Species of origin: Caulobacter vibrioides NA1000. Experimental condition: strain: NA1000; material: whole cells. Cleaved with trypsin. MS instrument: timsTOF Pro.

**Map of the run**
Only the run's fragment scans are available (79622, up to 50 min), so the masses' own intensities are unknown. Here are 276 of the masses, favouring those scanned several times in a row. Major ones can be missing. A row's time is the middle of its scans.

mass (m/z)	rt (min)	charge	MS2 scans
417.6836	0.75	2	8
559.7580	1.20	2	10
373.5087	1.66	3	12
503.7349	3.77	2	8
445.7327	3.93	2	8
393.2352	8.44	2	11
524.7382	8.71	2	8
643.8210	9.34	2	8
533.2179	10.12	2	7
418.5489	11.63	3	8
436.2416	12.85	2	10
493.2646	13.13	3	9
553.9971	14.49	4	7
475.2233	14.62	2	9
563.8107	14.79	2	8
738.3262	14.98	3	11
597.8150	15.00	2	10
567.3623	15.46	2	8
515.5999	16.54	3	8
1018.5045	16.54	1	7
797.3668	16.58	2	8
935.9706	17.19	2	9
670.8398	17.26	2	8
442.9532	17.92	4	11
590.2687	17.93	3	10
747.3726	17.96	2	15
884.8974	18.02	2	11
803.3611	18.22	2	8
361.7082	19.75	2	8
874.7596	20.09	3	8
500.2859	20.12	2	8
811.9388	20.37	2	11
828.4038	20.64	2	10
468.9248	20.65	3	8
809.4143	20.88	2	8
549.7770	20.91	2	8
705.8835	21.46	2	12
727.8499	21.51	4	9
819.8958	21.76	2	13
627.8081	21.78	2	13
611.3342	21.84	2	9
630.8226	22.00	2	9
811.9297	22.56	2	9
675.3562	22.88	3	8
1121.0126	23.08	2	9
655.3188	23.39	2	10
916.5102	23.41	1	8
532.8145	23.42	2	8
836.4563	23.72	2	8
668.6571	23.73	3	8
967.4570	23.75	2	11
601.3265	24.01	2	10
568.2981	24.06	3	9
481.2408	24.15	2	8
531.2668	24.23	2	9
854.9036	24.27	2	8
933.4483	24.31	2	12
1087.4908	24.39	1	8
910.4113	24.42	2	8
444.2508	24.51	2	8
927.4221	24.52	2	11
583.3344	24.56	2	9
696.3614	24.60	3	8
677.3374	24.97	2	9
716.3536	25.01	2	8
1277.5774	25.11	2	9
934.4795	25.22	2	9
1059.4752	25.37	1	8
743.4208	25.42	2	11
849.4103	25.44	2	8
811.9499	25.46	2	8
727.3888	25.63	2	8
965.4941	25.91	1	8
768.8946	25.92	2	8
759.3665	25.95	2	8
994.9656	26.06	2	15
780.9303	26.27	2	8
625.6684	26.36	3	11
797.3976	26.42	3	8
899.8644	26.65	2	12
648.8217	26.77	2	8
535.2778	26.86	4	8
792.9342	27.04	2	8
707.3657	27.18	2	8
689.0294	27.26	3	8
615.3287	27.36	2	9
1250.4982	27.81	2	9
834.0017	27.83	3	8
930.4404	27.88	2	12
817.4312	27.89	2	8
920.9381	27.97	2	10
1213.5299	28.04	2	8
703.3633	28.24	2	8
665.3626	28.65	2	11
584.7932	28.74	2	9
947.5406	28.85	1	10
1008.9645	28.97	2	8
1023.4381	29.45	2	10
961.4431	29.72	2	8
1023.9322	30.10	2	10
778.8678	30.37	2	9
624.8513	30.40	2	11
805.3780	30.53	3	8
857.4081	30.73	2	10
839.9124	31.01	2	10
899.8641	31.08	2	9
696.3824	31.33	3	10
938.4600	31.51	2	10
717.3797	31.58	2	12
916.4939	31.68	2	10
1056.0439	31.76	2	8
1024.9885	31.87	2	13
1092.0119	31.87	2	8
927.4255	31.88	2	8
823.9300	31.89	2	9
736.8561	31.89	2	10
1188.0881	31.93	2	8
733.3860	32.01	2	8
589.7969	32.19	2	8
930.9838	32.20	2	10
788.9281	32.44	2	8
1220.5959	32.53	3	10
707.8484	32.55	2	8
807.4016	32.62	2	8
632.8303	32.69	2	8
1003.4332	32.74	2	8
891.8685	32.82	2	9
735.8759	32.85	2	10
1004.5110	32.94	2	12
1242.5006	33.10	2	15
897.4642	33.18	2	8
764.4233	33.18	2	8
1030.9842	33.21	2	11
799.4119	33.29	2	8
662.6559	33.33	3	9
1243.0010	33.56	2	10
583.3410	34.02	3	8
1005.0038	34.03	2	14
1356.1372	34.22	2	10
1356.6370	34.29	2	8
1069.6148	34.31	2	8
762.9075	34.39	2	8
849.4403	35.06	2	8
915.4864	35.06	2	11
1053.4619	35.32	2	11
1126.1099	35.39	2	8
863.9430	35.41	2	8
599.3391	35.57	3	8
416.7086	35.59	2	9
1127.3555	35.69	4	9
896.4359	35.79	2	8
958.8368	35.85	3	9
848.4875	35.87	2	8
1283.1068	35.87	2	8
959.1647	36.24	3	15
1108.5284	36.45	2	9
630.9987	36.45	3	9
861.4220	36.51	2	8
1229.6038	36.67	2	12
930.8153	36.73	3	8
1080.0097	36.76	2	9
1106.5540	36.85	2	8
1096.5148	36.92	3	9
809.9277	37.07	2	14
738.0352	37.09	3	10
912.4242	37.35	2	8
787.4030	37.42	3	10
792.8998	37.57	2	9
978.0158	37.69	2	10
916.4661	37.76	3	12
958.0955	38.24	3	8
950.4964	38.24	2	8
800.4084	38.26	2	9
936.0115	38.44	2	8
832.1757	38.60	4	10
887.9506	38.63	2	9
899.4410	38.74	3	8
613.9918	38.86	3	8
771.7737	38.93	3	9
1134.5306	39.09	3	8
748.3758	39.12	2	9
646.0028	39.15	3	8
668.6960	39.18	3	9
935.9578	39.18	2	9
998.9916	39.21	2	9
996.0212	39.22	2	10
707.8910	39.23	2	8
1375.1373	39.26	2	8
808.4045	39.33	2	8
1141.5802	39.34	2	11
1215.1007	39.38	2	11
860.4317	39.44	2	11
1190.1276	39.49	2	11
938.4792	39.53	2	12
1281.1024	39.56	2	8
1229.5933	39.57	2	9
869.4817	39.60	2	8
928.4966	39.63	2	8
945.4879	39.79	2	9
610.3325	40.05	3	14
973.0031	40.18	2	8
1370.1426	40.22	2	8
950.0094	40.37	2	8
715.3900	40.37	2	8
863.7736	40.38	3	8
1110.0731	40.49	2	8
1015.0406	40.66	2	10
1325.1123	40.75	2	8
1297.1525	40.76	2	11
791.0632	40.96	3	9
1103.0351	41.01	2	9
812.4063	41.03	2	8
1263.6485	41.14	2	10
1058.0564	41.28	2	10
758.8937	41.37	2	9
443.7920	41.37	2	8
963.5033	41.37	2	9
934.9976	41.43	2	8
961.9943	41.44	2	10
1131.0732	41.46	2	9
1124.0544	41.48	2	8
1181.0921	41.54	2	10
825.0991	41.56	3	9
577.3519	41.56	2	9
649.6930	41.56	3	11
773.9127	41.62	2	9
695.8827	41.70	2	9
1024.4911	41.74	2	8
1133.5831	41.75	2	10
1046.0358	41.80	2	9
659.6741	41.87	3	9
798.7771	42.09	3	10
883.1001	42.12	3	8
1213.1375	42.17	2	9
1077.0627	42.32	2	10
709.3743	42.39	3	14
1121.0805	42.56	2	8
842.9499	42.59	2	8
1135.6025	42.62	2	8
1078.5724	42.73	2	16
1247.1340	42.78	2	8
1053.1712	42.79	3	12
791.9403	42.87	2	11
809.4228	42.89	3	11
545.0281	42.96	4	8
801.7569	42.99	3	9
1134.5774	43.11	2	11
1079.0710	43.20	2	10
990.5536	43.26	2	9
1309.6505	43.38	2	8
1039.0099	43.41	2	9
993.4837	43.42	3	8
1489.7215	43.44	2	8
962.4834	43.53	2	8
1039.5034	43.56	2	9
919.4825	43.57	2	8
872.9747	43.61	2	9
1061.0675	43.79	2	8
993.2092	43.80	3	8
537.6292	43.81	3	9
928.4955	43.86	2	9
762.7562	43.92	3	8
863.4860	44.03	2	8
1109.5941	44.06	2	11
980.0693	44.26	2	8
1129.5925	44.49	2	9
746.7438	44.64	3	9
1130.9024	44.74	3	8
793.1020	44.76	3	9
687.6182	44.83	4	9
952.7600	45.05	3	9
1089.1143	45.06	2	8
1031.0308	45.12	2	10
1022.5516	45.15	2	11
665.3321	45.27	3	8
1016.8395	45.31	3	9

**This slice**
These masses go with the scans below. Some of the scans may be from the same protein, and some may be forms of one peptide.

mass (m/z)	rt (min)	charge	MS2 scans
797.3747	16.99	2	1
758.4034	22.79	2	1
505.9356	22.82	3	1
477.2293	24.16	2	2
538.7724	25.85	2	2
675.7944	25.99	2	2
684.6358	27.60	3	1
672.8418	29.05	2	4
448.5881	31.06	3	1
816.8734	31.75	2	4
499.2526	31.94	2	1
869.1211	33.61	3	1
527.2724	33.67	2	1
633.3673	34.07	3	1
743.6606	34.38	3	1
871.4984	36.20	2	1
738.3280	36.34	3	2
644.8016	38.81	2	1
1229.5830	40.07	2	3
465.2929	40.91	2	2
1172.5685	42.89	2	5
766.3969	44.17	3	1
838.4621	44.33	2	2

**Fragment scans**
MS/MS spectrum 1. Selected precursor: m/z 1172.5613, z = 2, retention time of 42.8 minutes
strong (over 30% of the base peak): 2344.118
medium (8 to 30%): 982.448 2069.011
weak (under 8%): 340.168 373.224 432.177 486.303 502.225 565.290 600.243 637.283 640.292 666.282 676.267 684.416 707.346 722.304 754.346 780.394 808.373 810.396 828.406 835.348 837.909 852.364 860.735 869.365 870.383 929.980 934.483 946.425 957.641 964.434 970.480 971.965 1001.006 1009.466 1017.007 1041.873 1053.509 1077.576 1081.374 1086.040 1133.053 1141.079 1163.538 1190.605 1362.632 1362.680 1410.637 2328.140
Sequence: SSTPEYGFLPTTEPM[Oxidation]GFLPTR
Estimated probability: 0.90
Marked peaks: 373.224 (y_3 +PTR), 486.303 (y_4 +L), 934.483 (y_8), 1362.680 (y_12), 2069.011 (y_18), 722.304 (b_7), 869.365 (b_8 +F), 982.448 (b_9 +L), 1410.637 (b_13), 964.434 (b_9-18), 1163.538 (parent-18^2), 2344.118 (parent), 707.346 (int(PEYGFL))

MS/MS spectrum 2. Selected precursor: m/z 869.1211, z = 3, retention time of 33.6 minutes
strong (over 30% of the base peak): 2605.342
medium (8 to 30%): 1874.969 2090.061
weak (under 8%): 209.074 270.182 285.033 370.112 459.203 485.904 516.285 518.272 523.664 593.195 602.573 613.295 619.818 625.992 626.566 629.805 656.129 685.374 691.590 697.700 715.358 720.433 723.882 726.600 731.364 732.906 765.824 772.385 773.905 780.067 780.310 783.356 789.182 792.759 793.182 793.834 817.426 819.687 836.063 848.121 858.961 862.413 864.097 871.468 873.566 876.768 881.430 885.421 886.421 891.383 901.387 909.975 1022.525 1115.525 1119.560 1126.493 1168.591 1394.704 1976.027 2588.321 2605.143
Sequence: VGLVM[Oxidation]NTGTGLTPHPEVQAAVNNAAK
Estimated probability: 0.90
Marked peaks: 773.905 (y_15^2), 858.961 (y_17^2 +GL), 1874.969 (y_19 +GT), 1976.027 (y_20 +T), 2090.061 (y_21 +N), 1168.591 (y_23^2 +VM[Oxidation]), 270.182 (b_3 +VGL), 516.285 (b_5 +VM[Oxidation]), 731.364 (b_7 +NT), 1394.704 (b_14), 613.295 (b_6-17), 2605.342 (parent)

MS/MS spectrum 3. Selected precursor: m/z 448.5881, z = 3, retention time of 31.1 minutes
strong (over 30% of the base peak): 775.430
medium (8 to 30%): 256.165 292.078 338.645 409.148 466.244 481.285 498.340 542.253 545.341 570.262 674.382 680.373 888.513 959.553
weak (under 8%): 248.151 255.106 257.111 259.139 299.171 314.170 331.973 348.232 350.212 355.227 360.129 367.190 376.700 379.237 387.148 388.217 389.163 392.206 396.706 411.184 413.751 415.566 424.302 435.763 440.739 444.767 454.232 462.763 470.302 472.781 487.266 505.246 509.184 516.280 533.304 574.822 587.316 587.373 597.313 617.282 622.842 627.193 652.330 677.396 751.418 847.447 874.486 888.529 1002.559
Sequence: AEALAITEEIKR
Estimated probability: 0.90
Marked peaks: 545.341 (y_4), 674.382 (y_5 +E), 775.430 (y_6 +T), 388.217 (y_6^2), 888.513 (y_7 +I), 444.767 (y_7^2), 959.553 (y_8 +A), 256.165 (int(ALA)), 314.170 (int(EAL))

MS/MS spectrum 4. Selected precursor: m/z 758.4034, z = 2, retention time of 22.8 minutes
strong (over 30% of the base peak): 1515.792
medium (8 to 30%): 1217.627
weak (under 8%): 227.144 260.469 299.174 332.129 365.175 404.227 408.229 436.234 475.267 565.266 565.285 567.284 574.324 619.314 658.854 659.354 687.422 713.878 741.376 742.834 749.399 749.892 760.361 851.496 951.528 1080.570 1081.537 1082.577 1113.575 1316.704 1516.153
Sequence: AQVHETYIVAQTR
Estimated probability: 0.99
Marked peaks: 404.227 (y_3 +QTR), 475.267 (y_4 +A), 574.324 (y_5 +V), 687.422 (y_6 +I), 951.528 (y_8 +TY), 1080.570 (y_9 +E), 1217.627 (y_10 +H), 1316.704 (y_11 +V), 658.854 (y_11^2), 299.174 (b_3 +AQV), 436.234 (b_4 +H), 565.266 (b_5 +E), 713.878 (y_12-18^2), 749.399 (parent-18^2), 749.892 (parent-17^2), 1515.792 (parent)

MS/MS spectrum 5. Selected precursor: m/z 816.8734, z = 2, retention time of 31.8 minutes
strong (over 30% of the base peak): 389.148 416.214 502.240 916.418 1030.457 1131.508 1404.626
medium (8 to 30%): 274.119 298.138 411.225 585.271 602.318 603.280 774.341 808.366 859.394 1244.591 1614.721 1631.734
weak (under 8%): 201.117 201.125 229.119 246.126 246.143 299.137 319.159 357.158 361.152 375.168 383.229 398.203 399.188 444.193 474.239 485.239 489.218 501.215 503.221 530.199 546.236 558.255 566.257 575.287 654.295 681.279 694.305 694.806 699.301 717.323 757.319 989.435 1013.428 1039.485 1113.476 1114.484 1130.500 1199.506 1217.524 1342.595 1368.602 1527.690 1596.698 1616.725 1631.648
Sequence: DIC[Carbamidomethyl]ITNGPC[Carbamidomethyl]VSPDGK
Estimated probability: 0.99
Marked peaks: 319.159 (y_3 +DGK), 416.214 (y_4 +P), 602.318 (y_6 +VS), 859.394 (y_8 +PC[Carbamidomethyl]), 916.418 (y_9 +G), 1030.457 (y_10 +N), 1131.508 (y_11 +T), 566.257 (y_11^2), 1244.591 (y_12 +I), 1404.626 (y_13 +C[Carbamidomethyl]), 229.119 (b_2 +DI), 389.148 (b_3 +C[Carbamidomethyl]), 502.240 (b_4 +I), 603.280 (b_5 +T), 717.323 (b_6 +N), 774.341 (b_7 +G), 1130.500 (b_10 +PC[Carbamidomethyl]V), 1217.524 (b_11 +S), 398.203 (y_4-18), 399.188 (y_4-17), 485.239 (y_5-18), 1114.484 (y_11-17), 694.305 (y_13-17^2), 585.271 (b_5-18), 699.301 (b_6-18), 757.319 (b_7-17), 1013.428 (b_9-18), 1113.476 (b_10-17), 1199.506 (b_11-18), 201.125 (a_2), 361.152 (a_3), 474.239 (a_4), 575.287 (a_5), 808.366 (parent-17^2), 246.126 (int(IC[Carbamidomethyl]-28)), 274.119 (int(IC[Carbamidomethyl])), 357.158 (int(PC[Carbamidomethyl]V)), 375.168 (int(C[Carbamidomethyl]IT)), 444.193 (int(PC[Carbamidomethyl]VS)), 694.806 (y_13-17^2+i)

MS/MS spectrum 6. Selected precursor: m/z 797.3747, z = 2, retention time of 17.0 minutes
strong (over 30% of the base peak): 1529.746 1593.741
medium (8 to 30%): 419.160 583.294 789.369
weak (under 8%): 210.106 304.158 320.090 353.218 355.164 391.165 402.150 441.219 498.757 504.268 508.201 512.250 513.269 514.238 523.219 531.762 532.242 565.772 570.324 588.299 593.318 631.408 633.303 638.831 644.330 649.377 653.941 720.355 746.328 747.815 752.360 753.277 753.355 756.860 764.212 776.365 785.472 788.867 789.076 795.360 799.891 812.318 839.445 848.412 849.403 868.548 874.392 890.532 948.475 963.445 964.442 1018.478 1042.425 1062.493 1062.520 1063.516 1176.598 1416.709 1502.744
Sequence: DGM[Oxidation]VIVDQHAAHER
Estimated probability: 0.99
Marked peaks: 304.158 (y_2 +ER), 441.219 (y_3 +H), 512.250 (y_4 +A), 583.294 (y_5 +A), 720.355 (y_6 +H), 848.412 (y_7 +Q), 963.445 (y_8 +D), 1062.520 (y_9 +V), 531.762 (y_9^2), 588.299 (y_10^2 +I), 320.090 (b_3 +DGM[Oxidation]), 419.160 (b_4 +V), 532.242 (b_5 +I), 746.328 (b_7 +VD), 874.392 (b_8 +Q), 514.238 (b_5-18), 391.165 (a_4), 788.867 (parent-17^2), 1593.741 (parent)

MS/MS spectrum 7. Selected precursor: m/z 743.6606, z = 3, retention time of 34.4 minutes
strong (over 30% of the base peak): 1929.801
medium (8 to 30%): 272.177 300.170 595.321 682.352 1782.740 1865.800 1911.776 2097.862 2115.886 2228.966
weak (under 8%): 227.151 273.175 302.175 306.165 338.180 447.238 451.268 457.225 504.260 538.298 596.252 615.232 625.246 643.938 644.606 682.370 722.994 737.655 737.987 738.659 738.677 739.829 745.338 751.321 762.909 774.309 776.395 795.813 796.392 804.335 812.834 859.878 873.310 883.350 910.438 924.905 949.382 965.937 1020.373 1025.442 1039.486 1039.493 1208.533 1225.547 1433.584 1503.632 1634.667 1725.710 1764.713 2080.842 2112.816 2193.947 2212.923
Sequence: LWFGTM[Oxidation]HDGEENNSGSLYR
Estimated probability: 0.99
Marked peaks: 338.180 (y_2 +YR), 451.268 (y_3 +L), 538.298 (y_4 +S), 595.321 (y_5 +G), 682.352 (y_6 +S), 796.392 (y_7 +N), 910.438 (y_8 +N), 1039.486 (y_9 +E), 1225.547 (y_11 +GE), 812.834 (y_14^2 +M[Oxidation]HD), 1725.710 (y_15 +T), 1782.740 (y_16 +G), 1929.801 (y_17 +F), 643.938 (y_17^3), 2115.886 (y_18 +W), 300.170 (b_2 +LW), 447.238 (b_3 +F), 504.260 (b_4 +G), 1433.584 (b_12), 774.309 (b_13^2 +N), 1634.667 (b_14 +S), 1208.533 (y_11-17), 804.335 (y_14-17^2), 1764.713 (y_16-18), 883.350 (y_16-17^2), 1865.800 (y_17-64), 1911.776 (y_17-18), 2097.862 (y_18-18), 272.177 (a_2), 737.655 (parent-18^3), 737.987 (parent-17^3), 2228.966 (parent)

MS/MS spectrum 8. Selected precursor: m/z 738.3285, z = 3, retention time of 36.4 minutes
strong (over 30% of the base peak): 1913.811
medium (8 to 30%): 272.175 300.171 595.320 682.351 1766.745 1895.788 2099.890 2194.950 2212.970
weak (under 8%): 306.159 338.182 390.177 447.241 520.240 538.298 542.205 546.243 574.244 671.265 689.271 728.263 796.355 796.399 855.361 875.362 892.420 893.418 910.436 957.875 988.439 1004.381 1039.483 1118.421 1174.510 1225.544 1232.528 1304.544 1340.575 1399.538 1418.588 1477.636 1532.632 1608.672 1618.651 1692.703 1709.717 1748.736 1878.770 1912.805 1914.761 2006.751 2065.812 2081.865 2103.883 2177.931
Against scan 7, this peptide measures about 16.00 Da lighter. Recurring here: that scan's y_2, y_4, y_5, y_6, y_7, y_8, y_9 and y_11. Shifted by that mass: that scan's b_14 to 1618.651, y_15 to 1709.717, y_16 to 1766.745, y_17 to 1913.811, y_18 to 2099.890.
Sequence: LWFGTMHDGEENNSGSLYR
Estimated probability: 0.99
Marked peaks: 338.182 (y_2 +YR), 538.298 (y_4 +SL), 595.320 (y_5 +G), 682.351 (y_6 +S), 796.399 (y_7 +N), 910.436 (y_8 +N), 1039.483 (y_9 +E), 520.240 (y_9^2), 1225.544 (y_11 +GE), 1340.575 (y_12 +D), 1477.636 (y_13 +H), 1608.672 (y_14 +M), 1709.717 (y_15 +T), 855.361 (y_15^2), 1766.745 (y_16 +G), 1913.811 (y_17 +F), 2099.890 (y_18 +W), 300.171 (b_2 +LW), 447.241 (b_3 +F), 988.439 (b_8), 1174.510 (b_10 +GE), 1618.651 (b_14), 892.420 (y_8-18), 893.418 (y_8-17), 1692.703 (y_15-17), 1748.736 (y_16-18), 875.362 (y_16-17^2), 1895.788 (y_17-18), 2081.865 (y_18-18), 272.175 (a_2), 2212.970 (parent)

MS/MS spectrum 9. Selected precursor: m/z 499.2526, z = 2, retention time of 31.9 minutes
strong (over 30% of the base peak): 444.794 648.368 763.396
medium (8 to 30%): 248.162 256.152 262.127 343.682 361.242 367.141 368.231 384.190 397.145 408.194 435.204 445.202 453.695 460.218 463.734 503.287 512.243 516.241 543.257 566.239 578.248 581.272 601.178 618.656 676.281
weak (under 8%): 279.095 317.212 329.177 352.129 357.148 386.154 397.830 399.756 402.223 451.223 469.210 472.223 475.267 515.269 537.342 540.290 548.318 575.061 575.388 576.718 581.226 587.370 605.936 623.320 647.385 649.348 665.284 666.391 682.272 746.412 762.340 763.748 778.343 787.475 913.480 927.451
Sequence: AYDTWLTK
Estimated probability: 0.99
Marked peaks: 248.162 (y_2 +TK), 361.242 (y_3 +L), 648.368 (y_5 +TW), 763.396 (y_6 +D), 463.734 (y_7^2 +Y), 516.241 (int(DTWL))

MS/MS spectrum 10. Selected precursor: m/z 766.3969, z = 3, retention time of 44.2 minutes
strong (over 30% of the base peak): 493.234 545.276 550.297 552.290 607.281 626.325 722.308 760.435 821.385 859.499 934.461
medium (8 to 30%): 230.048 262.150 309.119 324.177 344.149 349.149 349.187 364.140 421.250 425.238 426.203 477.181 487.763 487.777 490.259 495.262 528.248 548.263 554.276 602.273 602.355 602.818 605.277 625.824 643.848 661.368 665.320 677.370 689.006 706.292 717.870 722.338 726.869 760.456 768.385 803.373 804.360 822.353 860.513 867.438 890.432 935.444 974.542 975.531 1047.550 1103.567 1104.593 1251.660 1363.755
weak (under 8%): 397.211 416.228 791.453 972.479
Sequence: HVLAEPLVDEFIIVDNGSSSR
Estimated probability: 0.99
Marked peaks: 262.150 (y_2 +SR), 349.187 (y_3 +S), 493.234 (y_5 +GS), 607.281 (y_6 +N), 722.308 (y_7 +D), 821.385 (y_8 +V), 934.461 (y_9 +I), 1047.550 (y_10 +I), 421.250 (b_4), 550.297 (b_5 +E), 324.177 (b_6^2 +P), 760.435 (b_7 +L), 859.499 (b_8 +V), 974.542 (b_9 +D), 487.763 (b_9^2), 1103.567 (b_10 +E), 552.290 (b_10^2), 625.824 (b_11^2 +F), 803.373 (y_8-18), 804.360 (y_8-17), 425.238 (int(PLVD)), 626.325 (b_11^2+i)

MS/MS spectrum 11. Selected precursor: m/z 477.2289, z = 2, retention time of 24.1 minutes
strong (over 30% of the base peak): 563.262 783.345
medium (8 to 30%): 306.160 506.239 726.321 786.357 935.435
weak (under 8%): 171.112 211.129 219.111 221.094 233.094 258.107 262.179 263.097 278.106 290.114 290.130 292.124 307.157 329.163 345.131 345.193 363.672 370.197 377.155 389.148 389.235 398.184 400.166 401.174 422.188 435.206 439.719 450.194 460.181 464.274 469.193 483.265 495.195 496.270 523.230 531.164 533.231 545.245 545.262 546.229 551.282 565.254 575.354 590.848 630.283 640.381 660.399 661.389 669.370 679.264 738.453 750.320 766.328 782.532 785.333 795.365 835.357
Sequence: GLGYGAEMR
Estimated probability: 0.99
Marked peaks: 306.160 (y_2 +MR), 435.206 (y_3 +E), 506.239 (y_4 +A), 563.262 (y_5 +G), 726.321 (y_6 +Y), 363.672 (y_6^2), 783.345 (y_7 +G), 171.112 (b_2 +GL), 545.245 (y_5-18), 546.229 (y_5-17), 766.328 (y_7-17), 439.719 (y_8-18^2), 630.283 (b_7-18), 221.094 (int(GY)), 258.107 (int(GAE)), 389.148 (int(GAEM))

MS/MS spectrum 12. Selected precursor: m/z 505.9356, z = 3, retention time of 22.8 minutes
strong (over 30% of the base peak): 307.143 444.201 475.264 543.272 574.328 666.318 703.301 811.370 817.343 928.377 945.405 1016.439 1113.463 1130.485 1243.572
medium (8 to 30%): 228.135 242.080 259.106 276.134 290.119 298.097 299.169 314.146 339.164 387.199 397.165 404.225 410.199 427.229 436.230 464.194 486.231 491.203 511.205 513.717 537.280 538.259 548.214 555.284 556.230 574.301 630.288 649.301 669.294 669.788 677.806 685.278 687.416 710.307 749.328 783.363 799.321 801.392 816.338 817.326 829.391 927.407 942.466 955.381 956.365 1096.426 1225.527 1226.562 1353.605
The same neutral mass as scan 4, in a different charge state and at about the same time. The peaks in common include that scan's b_3, b_4, y_3, y_4, y_5 and y_6.
Sequence: AQVHETYIVAQTR
Estimated probability: 0.99
Marked peaks: 404.225 (y_3 +QTR), 475.264 (y_4 +A), 574.328 (y_5 +V), 687.416 (y_6 +I), 299.169 (b_3 +AQV), 436.230 (b_4 +H), 666.318 (b_6 +ET), 829.391 (b_7 +Y), 942.466 (b_8 +I), 387.199 (y_3-17), 649.301 (b_6-17), 811.370 (b_7-18), 801.392 (a_7)
Further peaks fit a co-eluting peptide: FQINAQNC[Carbamidomethyl]VHC[Carbamidomethyl]K, charge 3, m/z 506.90; its peaks: 276.134 (b_2), 307.143 (y_2), 444.201 (y_3), 543.272 (y_4), 574.301 (b_5), 703.301 (y_5), 817.343 (y_6), 945.405 (y_7), 1016.439 (y_8), 1130.485 (y_9), 1243.572 (y_10)

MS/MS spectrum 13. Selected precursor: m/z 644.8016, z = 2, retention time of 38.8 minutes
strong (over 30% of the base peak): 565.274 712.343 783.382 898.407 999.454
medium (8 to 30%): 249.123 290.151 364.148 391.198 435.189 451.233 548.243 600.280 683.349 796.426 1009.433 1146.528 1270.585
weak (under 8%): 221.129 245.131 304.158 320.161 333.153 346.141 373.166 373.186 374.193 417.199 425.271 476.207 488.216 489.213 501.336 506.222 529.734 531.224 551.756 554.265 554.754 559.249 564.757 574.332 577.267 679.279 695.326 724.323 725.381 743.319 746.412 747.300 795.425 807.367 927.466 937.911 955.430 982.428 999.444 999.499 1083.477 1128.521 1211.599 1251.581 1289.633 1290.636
Sequence: AAFTDAFNFER
Estimated probability: 0.99
Marked peaks: 304.158 (y_2 +ER), 451.233 (y_3 +F), 565.274 (y_4 +N), 712.343 (y_5 +F), 783.382 (y_6 +A), 898.407 (y_7 +D), 999.454 (y_8 +T), 1146.528 (y_9 +F), 290.151 (b_3 +AAF), 391.198 (b_4 +T), 506.222 (b_5 +D), 577.267 (b_6 +A), 724.323 (b_7 +F), 548.243 (y_4-17), 695.326 (y_5-17), 982.428 (y_8-17), 1128.521 (y_9-18), 564.757 (y_9-18^2), 600.280 (y_10-18^2), 373.186 (b_4-18), 488.216 (b_5-18), 559.249 (b_6-18), 221.129 (int(FT-28)), 249.123 (int(FT)), 320.161 (int(AFT)), 346.141 (int(FTD-18)), 364.148 (int(FTD)), 435.189 (int(AFTD))

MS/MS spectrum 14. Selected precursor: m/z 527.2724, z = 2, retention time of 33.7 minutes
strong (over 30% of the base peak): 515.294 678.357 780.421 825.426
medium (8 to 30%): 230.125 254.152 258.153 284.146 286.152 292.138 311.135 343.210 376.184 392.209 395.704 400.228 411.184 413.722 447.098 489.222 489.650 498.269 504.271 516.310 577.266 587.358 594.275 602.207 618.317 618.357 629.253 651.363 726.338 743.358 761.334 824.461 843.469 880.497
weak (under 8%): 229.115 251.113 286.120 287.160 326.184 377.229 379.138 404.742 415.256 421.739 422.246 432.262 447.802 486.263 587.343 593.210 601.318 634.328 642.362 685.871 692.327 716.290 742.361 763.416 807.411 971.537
Sequence: DLFYATPAR
Estimated probability: 0.99
Marked peaks: 343.210 (y_3 +PAR), 515.294 (y_5 +AT), 258.153 (y_5^2), 678.357 (y_6 +Y), 825.426 (y_7 +F), 229.115 (b_2 +DL), 376.184 (b_3 +F), 326.184 (y_3-17), 498.269 (y_5-17), 807.411 (y_7-18)

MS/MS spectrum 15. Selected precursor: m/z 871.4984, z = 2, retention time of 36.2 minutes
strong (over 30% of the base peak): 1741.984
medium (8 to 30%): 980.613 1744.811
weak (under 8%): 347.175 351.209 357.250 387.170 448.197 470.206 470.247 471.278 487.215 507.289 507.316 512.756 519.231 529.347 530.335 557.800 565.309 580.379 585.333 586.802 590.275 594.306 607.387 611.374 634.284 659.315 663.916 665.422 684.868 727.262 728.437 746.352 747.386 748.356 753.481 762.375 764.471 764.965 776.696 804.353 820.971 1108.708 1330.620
Sequence: TDAGAAFKPVGVVTAPLK
Estimated probability: 0.90
Marked peaks: 357.250 (y_3 +PLK), 980.613 (y_10), 1108.708 (y_11 +K), 663.916 (y_13^2 +AF), 820.971 (y_17^2), 487.215 (b_6), 634.284 (b_7 +F), 762.375 (b_8 +K), 557.800 (b_12^2), 611.374 (y_6-17), 684.868 (b_15-17^2), 1741.984 (parent)

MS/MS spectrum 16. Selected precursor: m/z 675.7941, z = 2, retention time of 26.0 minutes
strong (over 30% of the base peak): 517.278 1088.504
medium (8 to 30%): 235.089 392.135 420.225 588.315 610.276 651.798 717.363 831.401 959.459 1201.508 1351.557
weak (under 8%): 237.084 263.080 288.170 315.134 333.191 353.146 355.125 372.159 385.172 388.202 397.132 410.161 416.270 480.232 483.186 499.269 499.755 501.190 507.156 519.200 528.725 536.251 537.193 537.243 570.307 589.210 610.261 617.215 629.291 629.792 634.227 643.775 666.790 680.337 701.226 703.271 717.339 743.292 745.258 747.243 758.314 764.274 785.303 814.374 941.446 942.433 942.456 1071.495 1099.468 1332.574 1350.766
Sequence: MMEQNEAPSWK
Estimated probability: 0.99
Marked peaks: 333.191 (y_2 +WK), 420.225 (y_3 +S), 517.278 (y_4 +P), 588.315 (y_5 +A), 717.363 (y_6 +E), 831.401 (y_7 +N), 959.459 (y_8 +Q), 480.232 (y_8^2), 1088.504 (y_9 +E), 610.276 (y_10^2 +M), 392.135 (b_3 +MME), 634.227 (b_5 +QN), 499.269 (y_4-18), 570.307 (y_5-18), 814.374 (y_7-17), 941.446 (y_8-18), 942.433 (y_8-17), 745.258 (b_6-18), 666.790 (parent-18^2), 385.172 (int(EAPS))

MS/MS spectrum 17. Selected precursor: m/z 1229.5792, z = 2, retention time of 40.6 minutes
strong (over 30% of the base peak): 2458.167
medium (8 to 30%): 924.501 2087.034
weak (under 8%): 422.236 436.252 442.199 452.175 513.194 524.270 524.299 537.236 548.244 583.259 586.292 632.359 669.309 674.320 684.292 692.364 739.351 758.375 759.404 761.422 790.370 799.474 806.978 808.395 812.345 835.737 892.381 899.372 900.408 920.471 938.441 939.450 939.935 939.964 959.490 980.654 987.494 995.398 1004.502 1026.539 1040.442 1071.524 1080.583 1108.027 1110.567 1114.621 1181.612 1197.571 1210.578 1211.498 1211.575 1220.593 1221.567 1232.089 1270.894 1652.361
Sequence: ENEPLPGAPVPM[Oxidation]PTISGAC[Carbamidomethyl]FAMR
Estimated probability: 0.90
Marked peaks: 524.270 (y_4), 684.292 (y_5 +C[Carbamidomethyl]), 812.345 (y_7 +GA), 899.372 (y_8 +S), 1210.578 (y_11 +PTI), 938.441 (y_18^2), 1108.027 (y_21^2 +EPL), 808.395 (b_8), 1004.502 (b_10 +PV), 452.175 (b_4-18), 790.370 (b_8-18), 987.494 (b_10-17), 1197.571 (parent-64^2), 1220.593 (parent-18^2), 1211.575 (y_11+i)

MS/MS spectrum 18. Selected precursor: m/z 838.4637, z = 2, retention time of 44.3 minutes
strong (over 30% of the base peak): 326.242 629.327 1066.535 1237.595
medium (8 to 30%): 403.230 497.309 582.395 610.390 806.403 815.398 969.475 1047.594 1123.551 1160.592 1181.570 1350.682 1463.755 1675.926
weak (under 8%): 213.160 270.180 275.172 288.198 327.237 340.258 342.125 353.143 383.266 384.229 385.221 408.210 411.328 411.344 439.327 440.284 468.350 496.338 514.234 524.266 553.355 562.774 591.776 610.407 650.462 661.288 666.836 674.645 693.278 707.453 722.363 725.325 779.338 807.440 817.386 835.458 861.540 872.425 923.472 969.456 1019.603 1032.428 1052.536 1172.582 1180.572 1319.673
Sequence: VLLIGGGPPGWPEDLR
Estimated probability: 0.99
Marked peaks: 288.198 (y_2 +LR), 403.230 (y_3 +D), 629.327 (y_5 +PE), 815.398 (y_6 +W), 872.425 (y_7 +G), 969.475 (y_8 +P), 1066.535 (y_9 +P), 1123.551 (y_10 +G), 1180.572 (y_11 +G), 1237.595 (y_12 +G), 1350.682 (y_13 +I), 1463.755 (y_14 +L), 213.160 (b_2 +VL), 326.242 (b_3 +L), 439.327 (b_4 +I), 610.390 (b_7 +GGG), 707.453 (b_8 +P), 1047.594 (b_11 +PGW), 385.221 (y_3-18), 666.836 (y_13-18^2), 582.395 (a_7), 1019.603 (a_11), 340.258 (int(LLI))

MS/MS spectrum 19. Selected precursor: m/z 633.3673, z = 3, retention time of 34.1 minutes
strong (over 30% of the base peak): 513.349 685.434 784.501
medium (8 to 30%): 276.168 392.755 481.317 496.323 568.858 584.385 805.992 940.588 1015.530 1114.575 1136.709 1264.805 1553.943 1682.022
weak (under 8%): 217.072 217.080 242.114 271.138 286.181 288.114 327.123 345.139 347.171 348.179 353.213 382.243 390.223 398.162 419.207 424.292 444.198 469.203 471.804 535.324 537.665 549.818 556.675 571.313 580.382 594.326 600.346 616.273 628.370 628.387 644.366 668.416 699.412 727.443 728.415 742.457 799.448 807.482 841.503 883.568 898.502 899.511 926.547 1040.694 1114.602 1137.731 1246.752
Against scan 15, the neutral mass is about 156.10 Da heavier. Moved by the same mass: scan 15's y_3 to 513.349 (y_4 here), y_10 to 1136.709 (y_11 here), y_11 to 1264.805 (y_12 here).
Sequence: TDAGAAFKPVGVVTAPLKR
Estimated probability: 0.99
Marked peaks: 513.349 (y_4), 584.385 (y_5 +A), 685.434 (y_6 +T), 784.501 (y_7 +V), 392.755 (y_7^2), 883.568 (y_8 +V), 940.588 (y_9 +G), 1136.709 (y_11 +PV), 568.858 (y_11^2), 1264.805 (y_12 +K), 1553.943 (y_15 +AAF), 805.992 (y_16^2 +G), 1682.022 (y_17 +A), 841.503 (y_17^2), 217.080 (b_2 +TD), 288.114 (b_3 +A), 345.139 (b_4 +G), 1015.530 (b_11), 496.323 (y_4-17), 398.162 (b_5-18), 469.203 (b_6-18), 616.273 (b_7-18), 271.138 (int(AGAA)), 276.168 (int(FK)), 347.171 (int(GAAF)), 382.243 (int(KPVG))

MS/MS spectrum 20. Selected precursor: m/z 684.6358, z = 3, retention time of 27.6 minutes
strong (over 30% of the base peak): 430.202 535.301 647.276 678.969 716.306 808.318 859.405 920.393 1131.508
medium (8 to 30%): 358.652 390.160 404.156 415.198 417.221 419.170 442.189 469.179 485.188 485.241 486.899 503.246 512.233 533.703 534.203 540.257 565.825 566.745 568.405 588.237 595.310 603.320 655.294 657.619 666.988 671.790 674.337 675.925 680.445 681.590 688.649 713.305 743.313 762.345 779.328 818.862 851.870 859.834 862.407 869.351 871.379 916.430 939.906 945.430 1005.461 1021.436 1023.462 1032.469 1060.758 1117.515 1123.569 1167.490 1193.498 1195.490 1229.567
Compared with scan 5, the neutral mass is about 419.15 Da heavier. Recurring here: scan 5's y_8 and y_9. Shifted by that mass: that scan's b_7 to 1193.498 (b_10 here).
Sequence: M[Oxidation]DRDIC[Carbamidomethyl]ITN[Deamidated]GPC[Carbamidomethyl]VSPDGK
Estimated probability: 0.65
Alternative assignments: M[Oxidation]DRDIC[Carbamidomethyl]ITNGPC[Carbamidomethyl]VSPDGK with an M+1 precursor, probability 0.30
A deamidated peptide is hard to tell from a heavier isotope of the unmodified one.
Marked peaks (best match): 503.246 (y_5), 762.345 (y_7 +C[Carbamidomethyl]V), 859.405 (y_8 +P), 430.202 (y_8^2), 916.430 (y_9 +G), 566.745 (y_11^2 +TN[Deamidated]), 419.170 (b_3 +M[Oxidation]DR), 534.203 (b_4 +D), 647.276 (b_5 +I), 404.156 (b_6^2 +C[Carbamidomethyl]), 920.393 (b_7 +I), 1021.436 (b_8 +T), 1193.498 (b_10 +N[Deamidated]G), 485.241 (y_5-18), 743.313 (b_6-64), 588.237 (b_10-18^2), 678.969 (parent-17^3)

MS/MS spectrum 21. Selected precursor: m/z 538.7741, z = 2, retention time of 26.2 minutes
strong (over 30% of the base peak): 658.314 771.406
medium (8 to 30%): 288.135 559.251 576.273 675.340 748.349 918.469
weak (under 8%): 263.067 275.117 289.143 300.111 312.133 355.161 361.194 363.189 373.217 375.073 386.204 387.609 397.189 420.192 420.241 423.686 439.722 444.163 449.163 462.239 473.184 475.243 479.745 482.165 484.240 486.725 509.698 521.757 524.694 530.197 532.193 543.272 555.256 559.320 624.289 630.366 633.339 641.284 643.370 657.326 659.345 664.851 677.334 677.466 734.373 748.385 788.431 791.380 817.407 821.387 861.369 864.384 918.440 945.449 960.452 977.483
Sequence: M[Oxidation]LADAIAAER
Estimated probability: 0.60
Marked peaks: 559.320 (y_5), 630.366 (y_6 +A)

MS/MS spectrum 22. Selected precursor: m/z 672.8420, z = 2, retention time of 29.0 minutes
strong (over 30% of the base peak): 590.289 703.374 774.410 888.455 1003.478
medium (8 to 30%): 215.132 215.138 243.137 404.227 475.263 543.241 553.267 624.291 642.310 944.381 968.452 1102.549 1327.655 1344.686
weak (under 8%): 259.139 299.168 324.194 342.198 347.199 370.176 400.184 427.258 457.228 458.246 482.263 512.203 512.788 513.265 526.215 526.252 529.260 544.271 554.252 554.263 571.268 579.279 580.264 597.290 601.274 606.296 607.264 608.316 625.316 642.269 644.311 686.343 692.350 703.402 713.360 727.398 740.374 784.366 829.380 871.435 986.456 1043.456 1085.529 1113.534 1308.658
Sequence: ELVDNAIDAGATR
Estimated probability: 0.99
Marked peaks: 347.199 (y_3 +ATR), 404.227 (y_4 +G), 475.263 (y_5 +A), 590.289 (y_6 +D), 703.374 (y_7 +I), 774.410 (y_8 +A), 888.455 (y_9 +N), 1003.478 (y_10 +D), 1102.549 (y_11 +V), 608.316 (y_12^2 +L), 243.137 (b_2 +EL), 342.198 (b_3 +V), 457.228 (b_4 +D), 571.268 (b_5 +N), 642.310 (b_6 +A), 259.139 (y_2-17), 686.343 (y_7-17), 871.435 (y_9-17), 986.456 (y_10-17), 1085.529 (y_11-17), 324.194 (b_3-18), 553.267 (b_5-18), 554.252 (b_5-17), 624.291 (b_6-18), 215.138 (a_2), 299.168 (int(NAI)), 400.184 (int(VDNA))

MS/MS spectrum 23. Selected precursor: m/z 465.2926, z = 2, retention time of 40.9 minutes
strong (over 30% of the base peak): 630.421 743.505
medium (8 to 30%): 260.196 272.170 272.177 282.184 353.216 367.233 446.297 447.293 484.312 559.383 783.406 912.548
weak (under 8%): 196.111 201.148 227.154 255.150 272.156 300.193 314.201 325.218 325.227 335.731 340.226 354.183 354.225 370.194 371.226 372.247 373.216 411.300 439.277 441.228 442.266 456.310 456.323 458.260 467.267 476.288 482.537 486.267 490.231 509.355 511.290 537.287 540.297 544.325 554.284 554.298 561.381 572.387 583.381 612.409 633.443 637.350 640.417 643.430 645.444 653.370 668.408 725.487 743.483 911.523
Sequence: WLALSVIK
Estimated probability: 0.99
Marked peaks: 260.196 (y_2 +IK), 446.297 (y_4 +SV), 559.383 (y_5 +L), 630.421 (y_6 +A), 743.505 (y_7 +L), 612.409 (y_6-18), 725.487 (y_7-18), 272.177 (a_2), 282.184 (int(LSV-18)), 300.193 (int(LSV))

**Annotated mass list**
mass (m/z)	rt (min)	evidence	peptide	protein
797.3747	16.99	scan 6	DGM[Oxidation]VIVDQHAAHER	mutL
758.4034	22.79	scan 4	AQVHETYIVAQTR	mutL
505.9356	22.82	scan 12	AQVHETYIVAQTR	mutL
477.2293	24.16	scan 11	GLGYGAEMR	CC_0911
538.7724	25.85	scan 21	M[Oxidation]LADAIAAER (uncertain)	ABC2-family membrane transporter (A0A0H3C7U3), if the peptide is right
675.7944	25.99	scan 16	MMEQNEAPSWK	ABC2-family membrane transporter (A0A0H3C7U3)
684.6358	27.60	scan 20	M[Oxidation]DRDIC[Carbamidomethyl]ITN[Deamidated]GPC[Carbamidomethyl]VSPDGK (uncertain)	xylC
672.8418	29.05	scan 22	ELVDNAIDAGATR	mutL
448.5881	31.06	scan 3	AEALAITEEIKR	mutL
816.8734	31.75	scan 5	DIC[Carbamidomethyl]ITNGPC[Carbamidomethyl]VSPDGK	xylC
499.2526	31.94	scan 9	AYDTWLTK	Amidase family protein (A0A0H3C7T1)
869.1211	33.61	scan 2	VGLVM[Oxidation]NTGTGLTPHPEVQAAVNNAAK	Amidase family protein (A0A0H3C7T1)
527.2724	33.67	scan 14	DLFYATPAR	mutL
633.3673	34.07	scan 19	TDAGAAFKPVGVVTAPLKR	Amidase family protein (A0A0H3C7T1)
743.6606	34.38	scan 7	LWFGTM[Oxidation]HDGEENNSGSLYR	xylC
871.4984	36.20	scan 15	TDAGAAFKPVGVVTAPLK	Amidase family protein (A0A0H3C7T1)
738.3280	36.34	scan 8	LWFGTMHDGEENNSGSLYR	xylC
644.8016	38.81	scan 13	AAFTDAFNFER	CC_0911
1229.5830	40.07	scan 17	ENEPLPGAPVPM[Oxidation]PTISGAC[Carbamidomethyl]FAMR	Rhamnosyl transferase (A0A0H3C6Z5)
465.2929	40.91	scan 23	WLALSVIK	FkbM methyltransferase family protein (A0A0H3C7G3)
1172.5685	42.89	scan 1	SSTPEYGFLPTTEPM[Oxidation]GFLPTR	Amidase family protein (A0A0H3C7T1)
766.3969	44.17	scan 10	HVLAEPLVDEFIIVDNGSSSR	Rhamnosyl transferase (A0A0H3C6Z5)
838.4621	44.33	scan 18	VLLIGGGPPGWPEDLR	FkbM methyltransferase family protein (A0A0H3C7G3)

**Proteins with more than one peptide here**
- Scans 1, 2, 9, 15 and 19: 5 peptides of Amidase family protein (CCNA_01384, A0A0H3C7T1). These scans cover residues 146-166, 257-275, 279-304 and 389-396 of its 495 residues.
- Scans 3, 4, 6, 12, 14 and 22: 5 peptides of DNA mismatch repair protein MutL (mutL, B8H173). These scans cover residues 29-41, 154-162, 171-182 and 453-479 of its 637 residues.
- Scans 5, 7, 8 and 20: 3 peptides of D-xylonolactone lactonase (xylC, Q9A9Z1). These scans cover residues 110-128 and 137-154 of its 289 residues.
- Scans 10 and 17: 2 peptides of Rhamnosyl transferase (CCNA_00497, A0A0H3C6Z5). These scans cover residues 41-61 and 180-202 of its 308 residues.
- Scans 11 and 13: 2 peptides of Uncharacterized protein CC_0911 (CC_0911, P33976). These scans cover residues 153-161 and 230-240 of its 493 residues.
- Scans 18 and 23: 2 peptides of FkbM methyltransferase family protein (CCNA_01165, A0A0H3C7G3). These scans cover residues 248-263 and 584-591 of its 812 residues.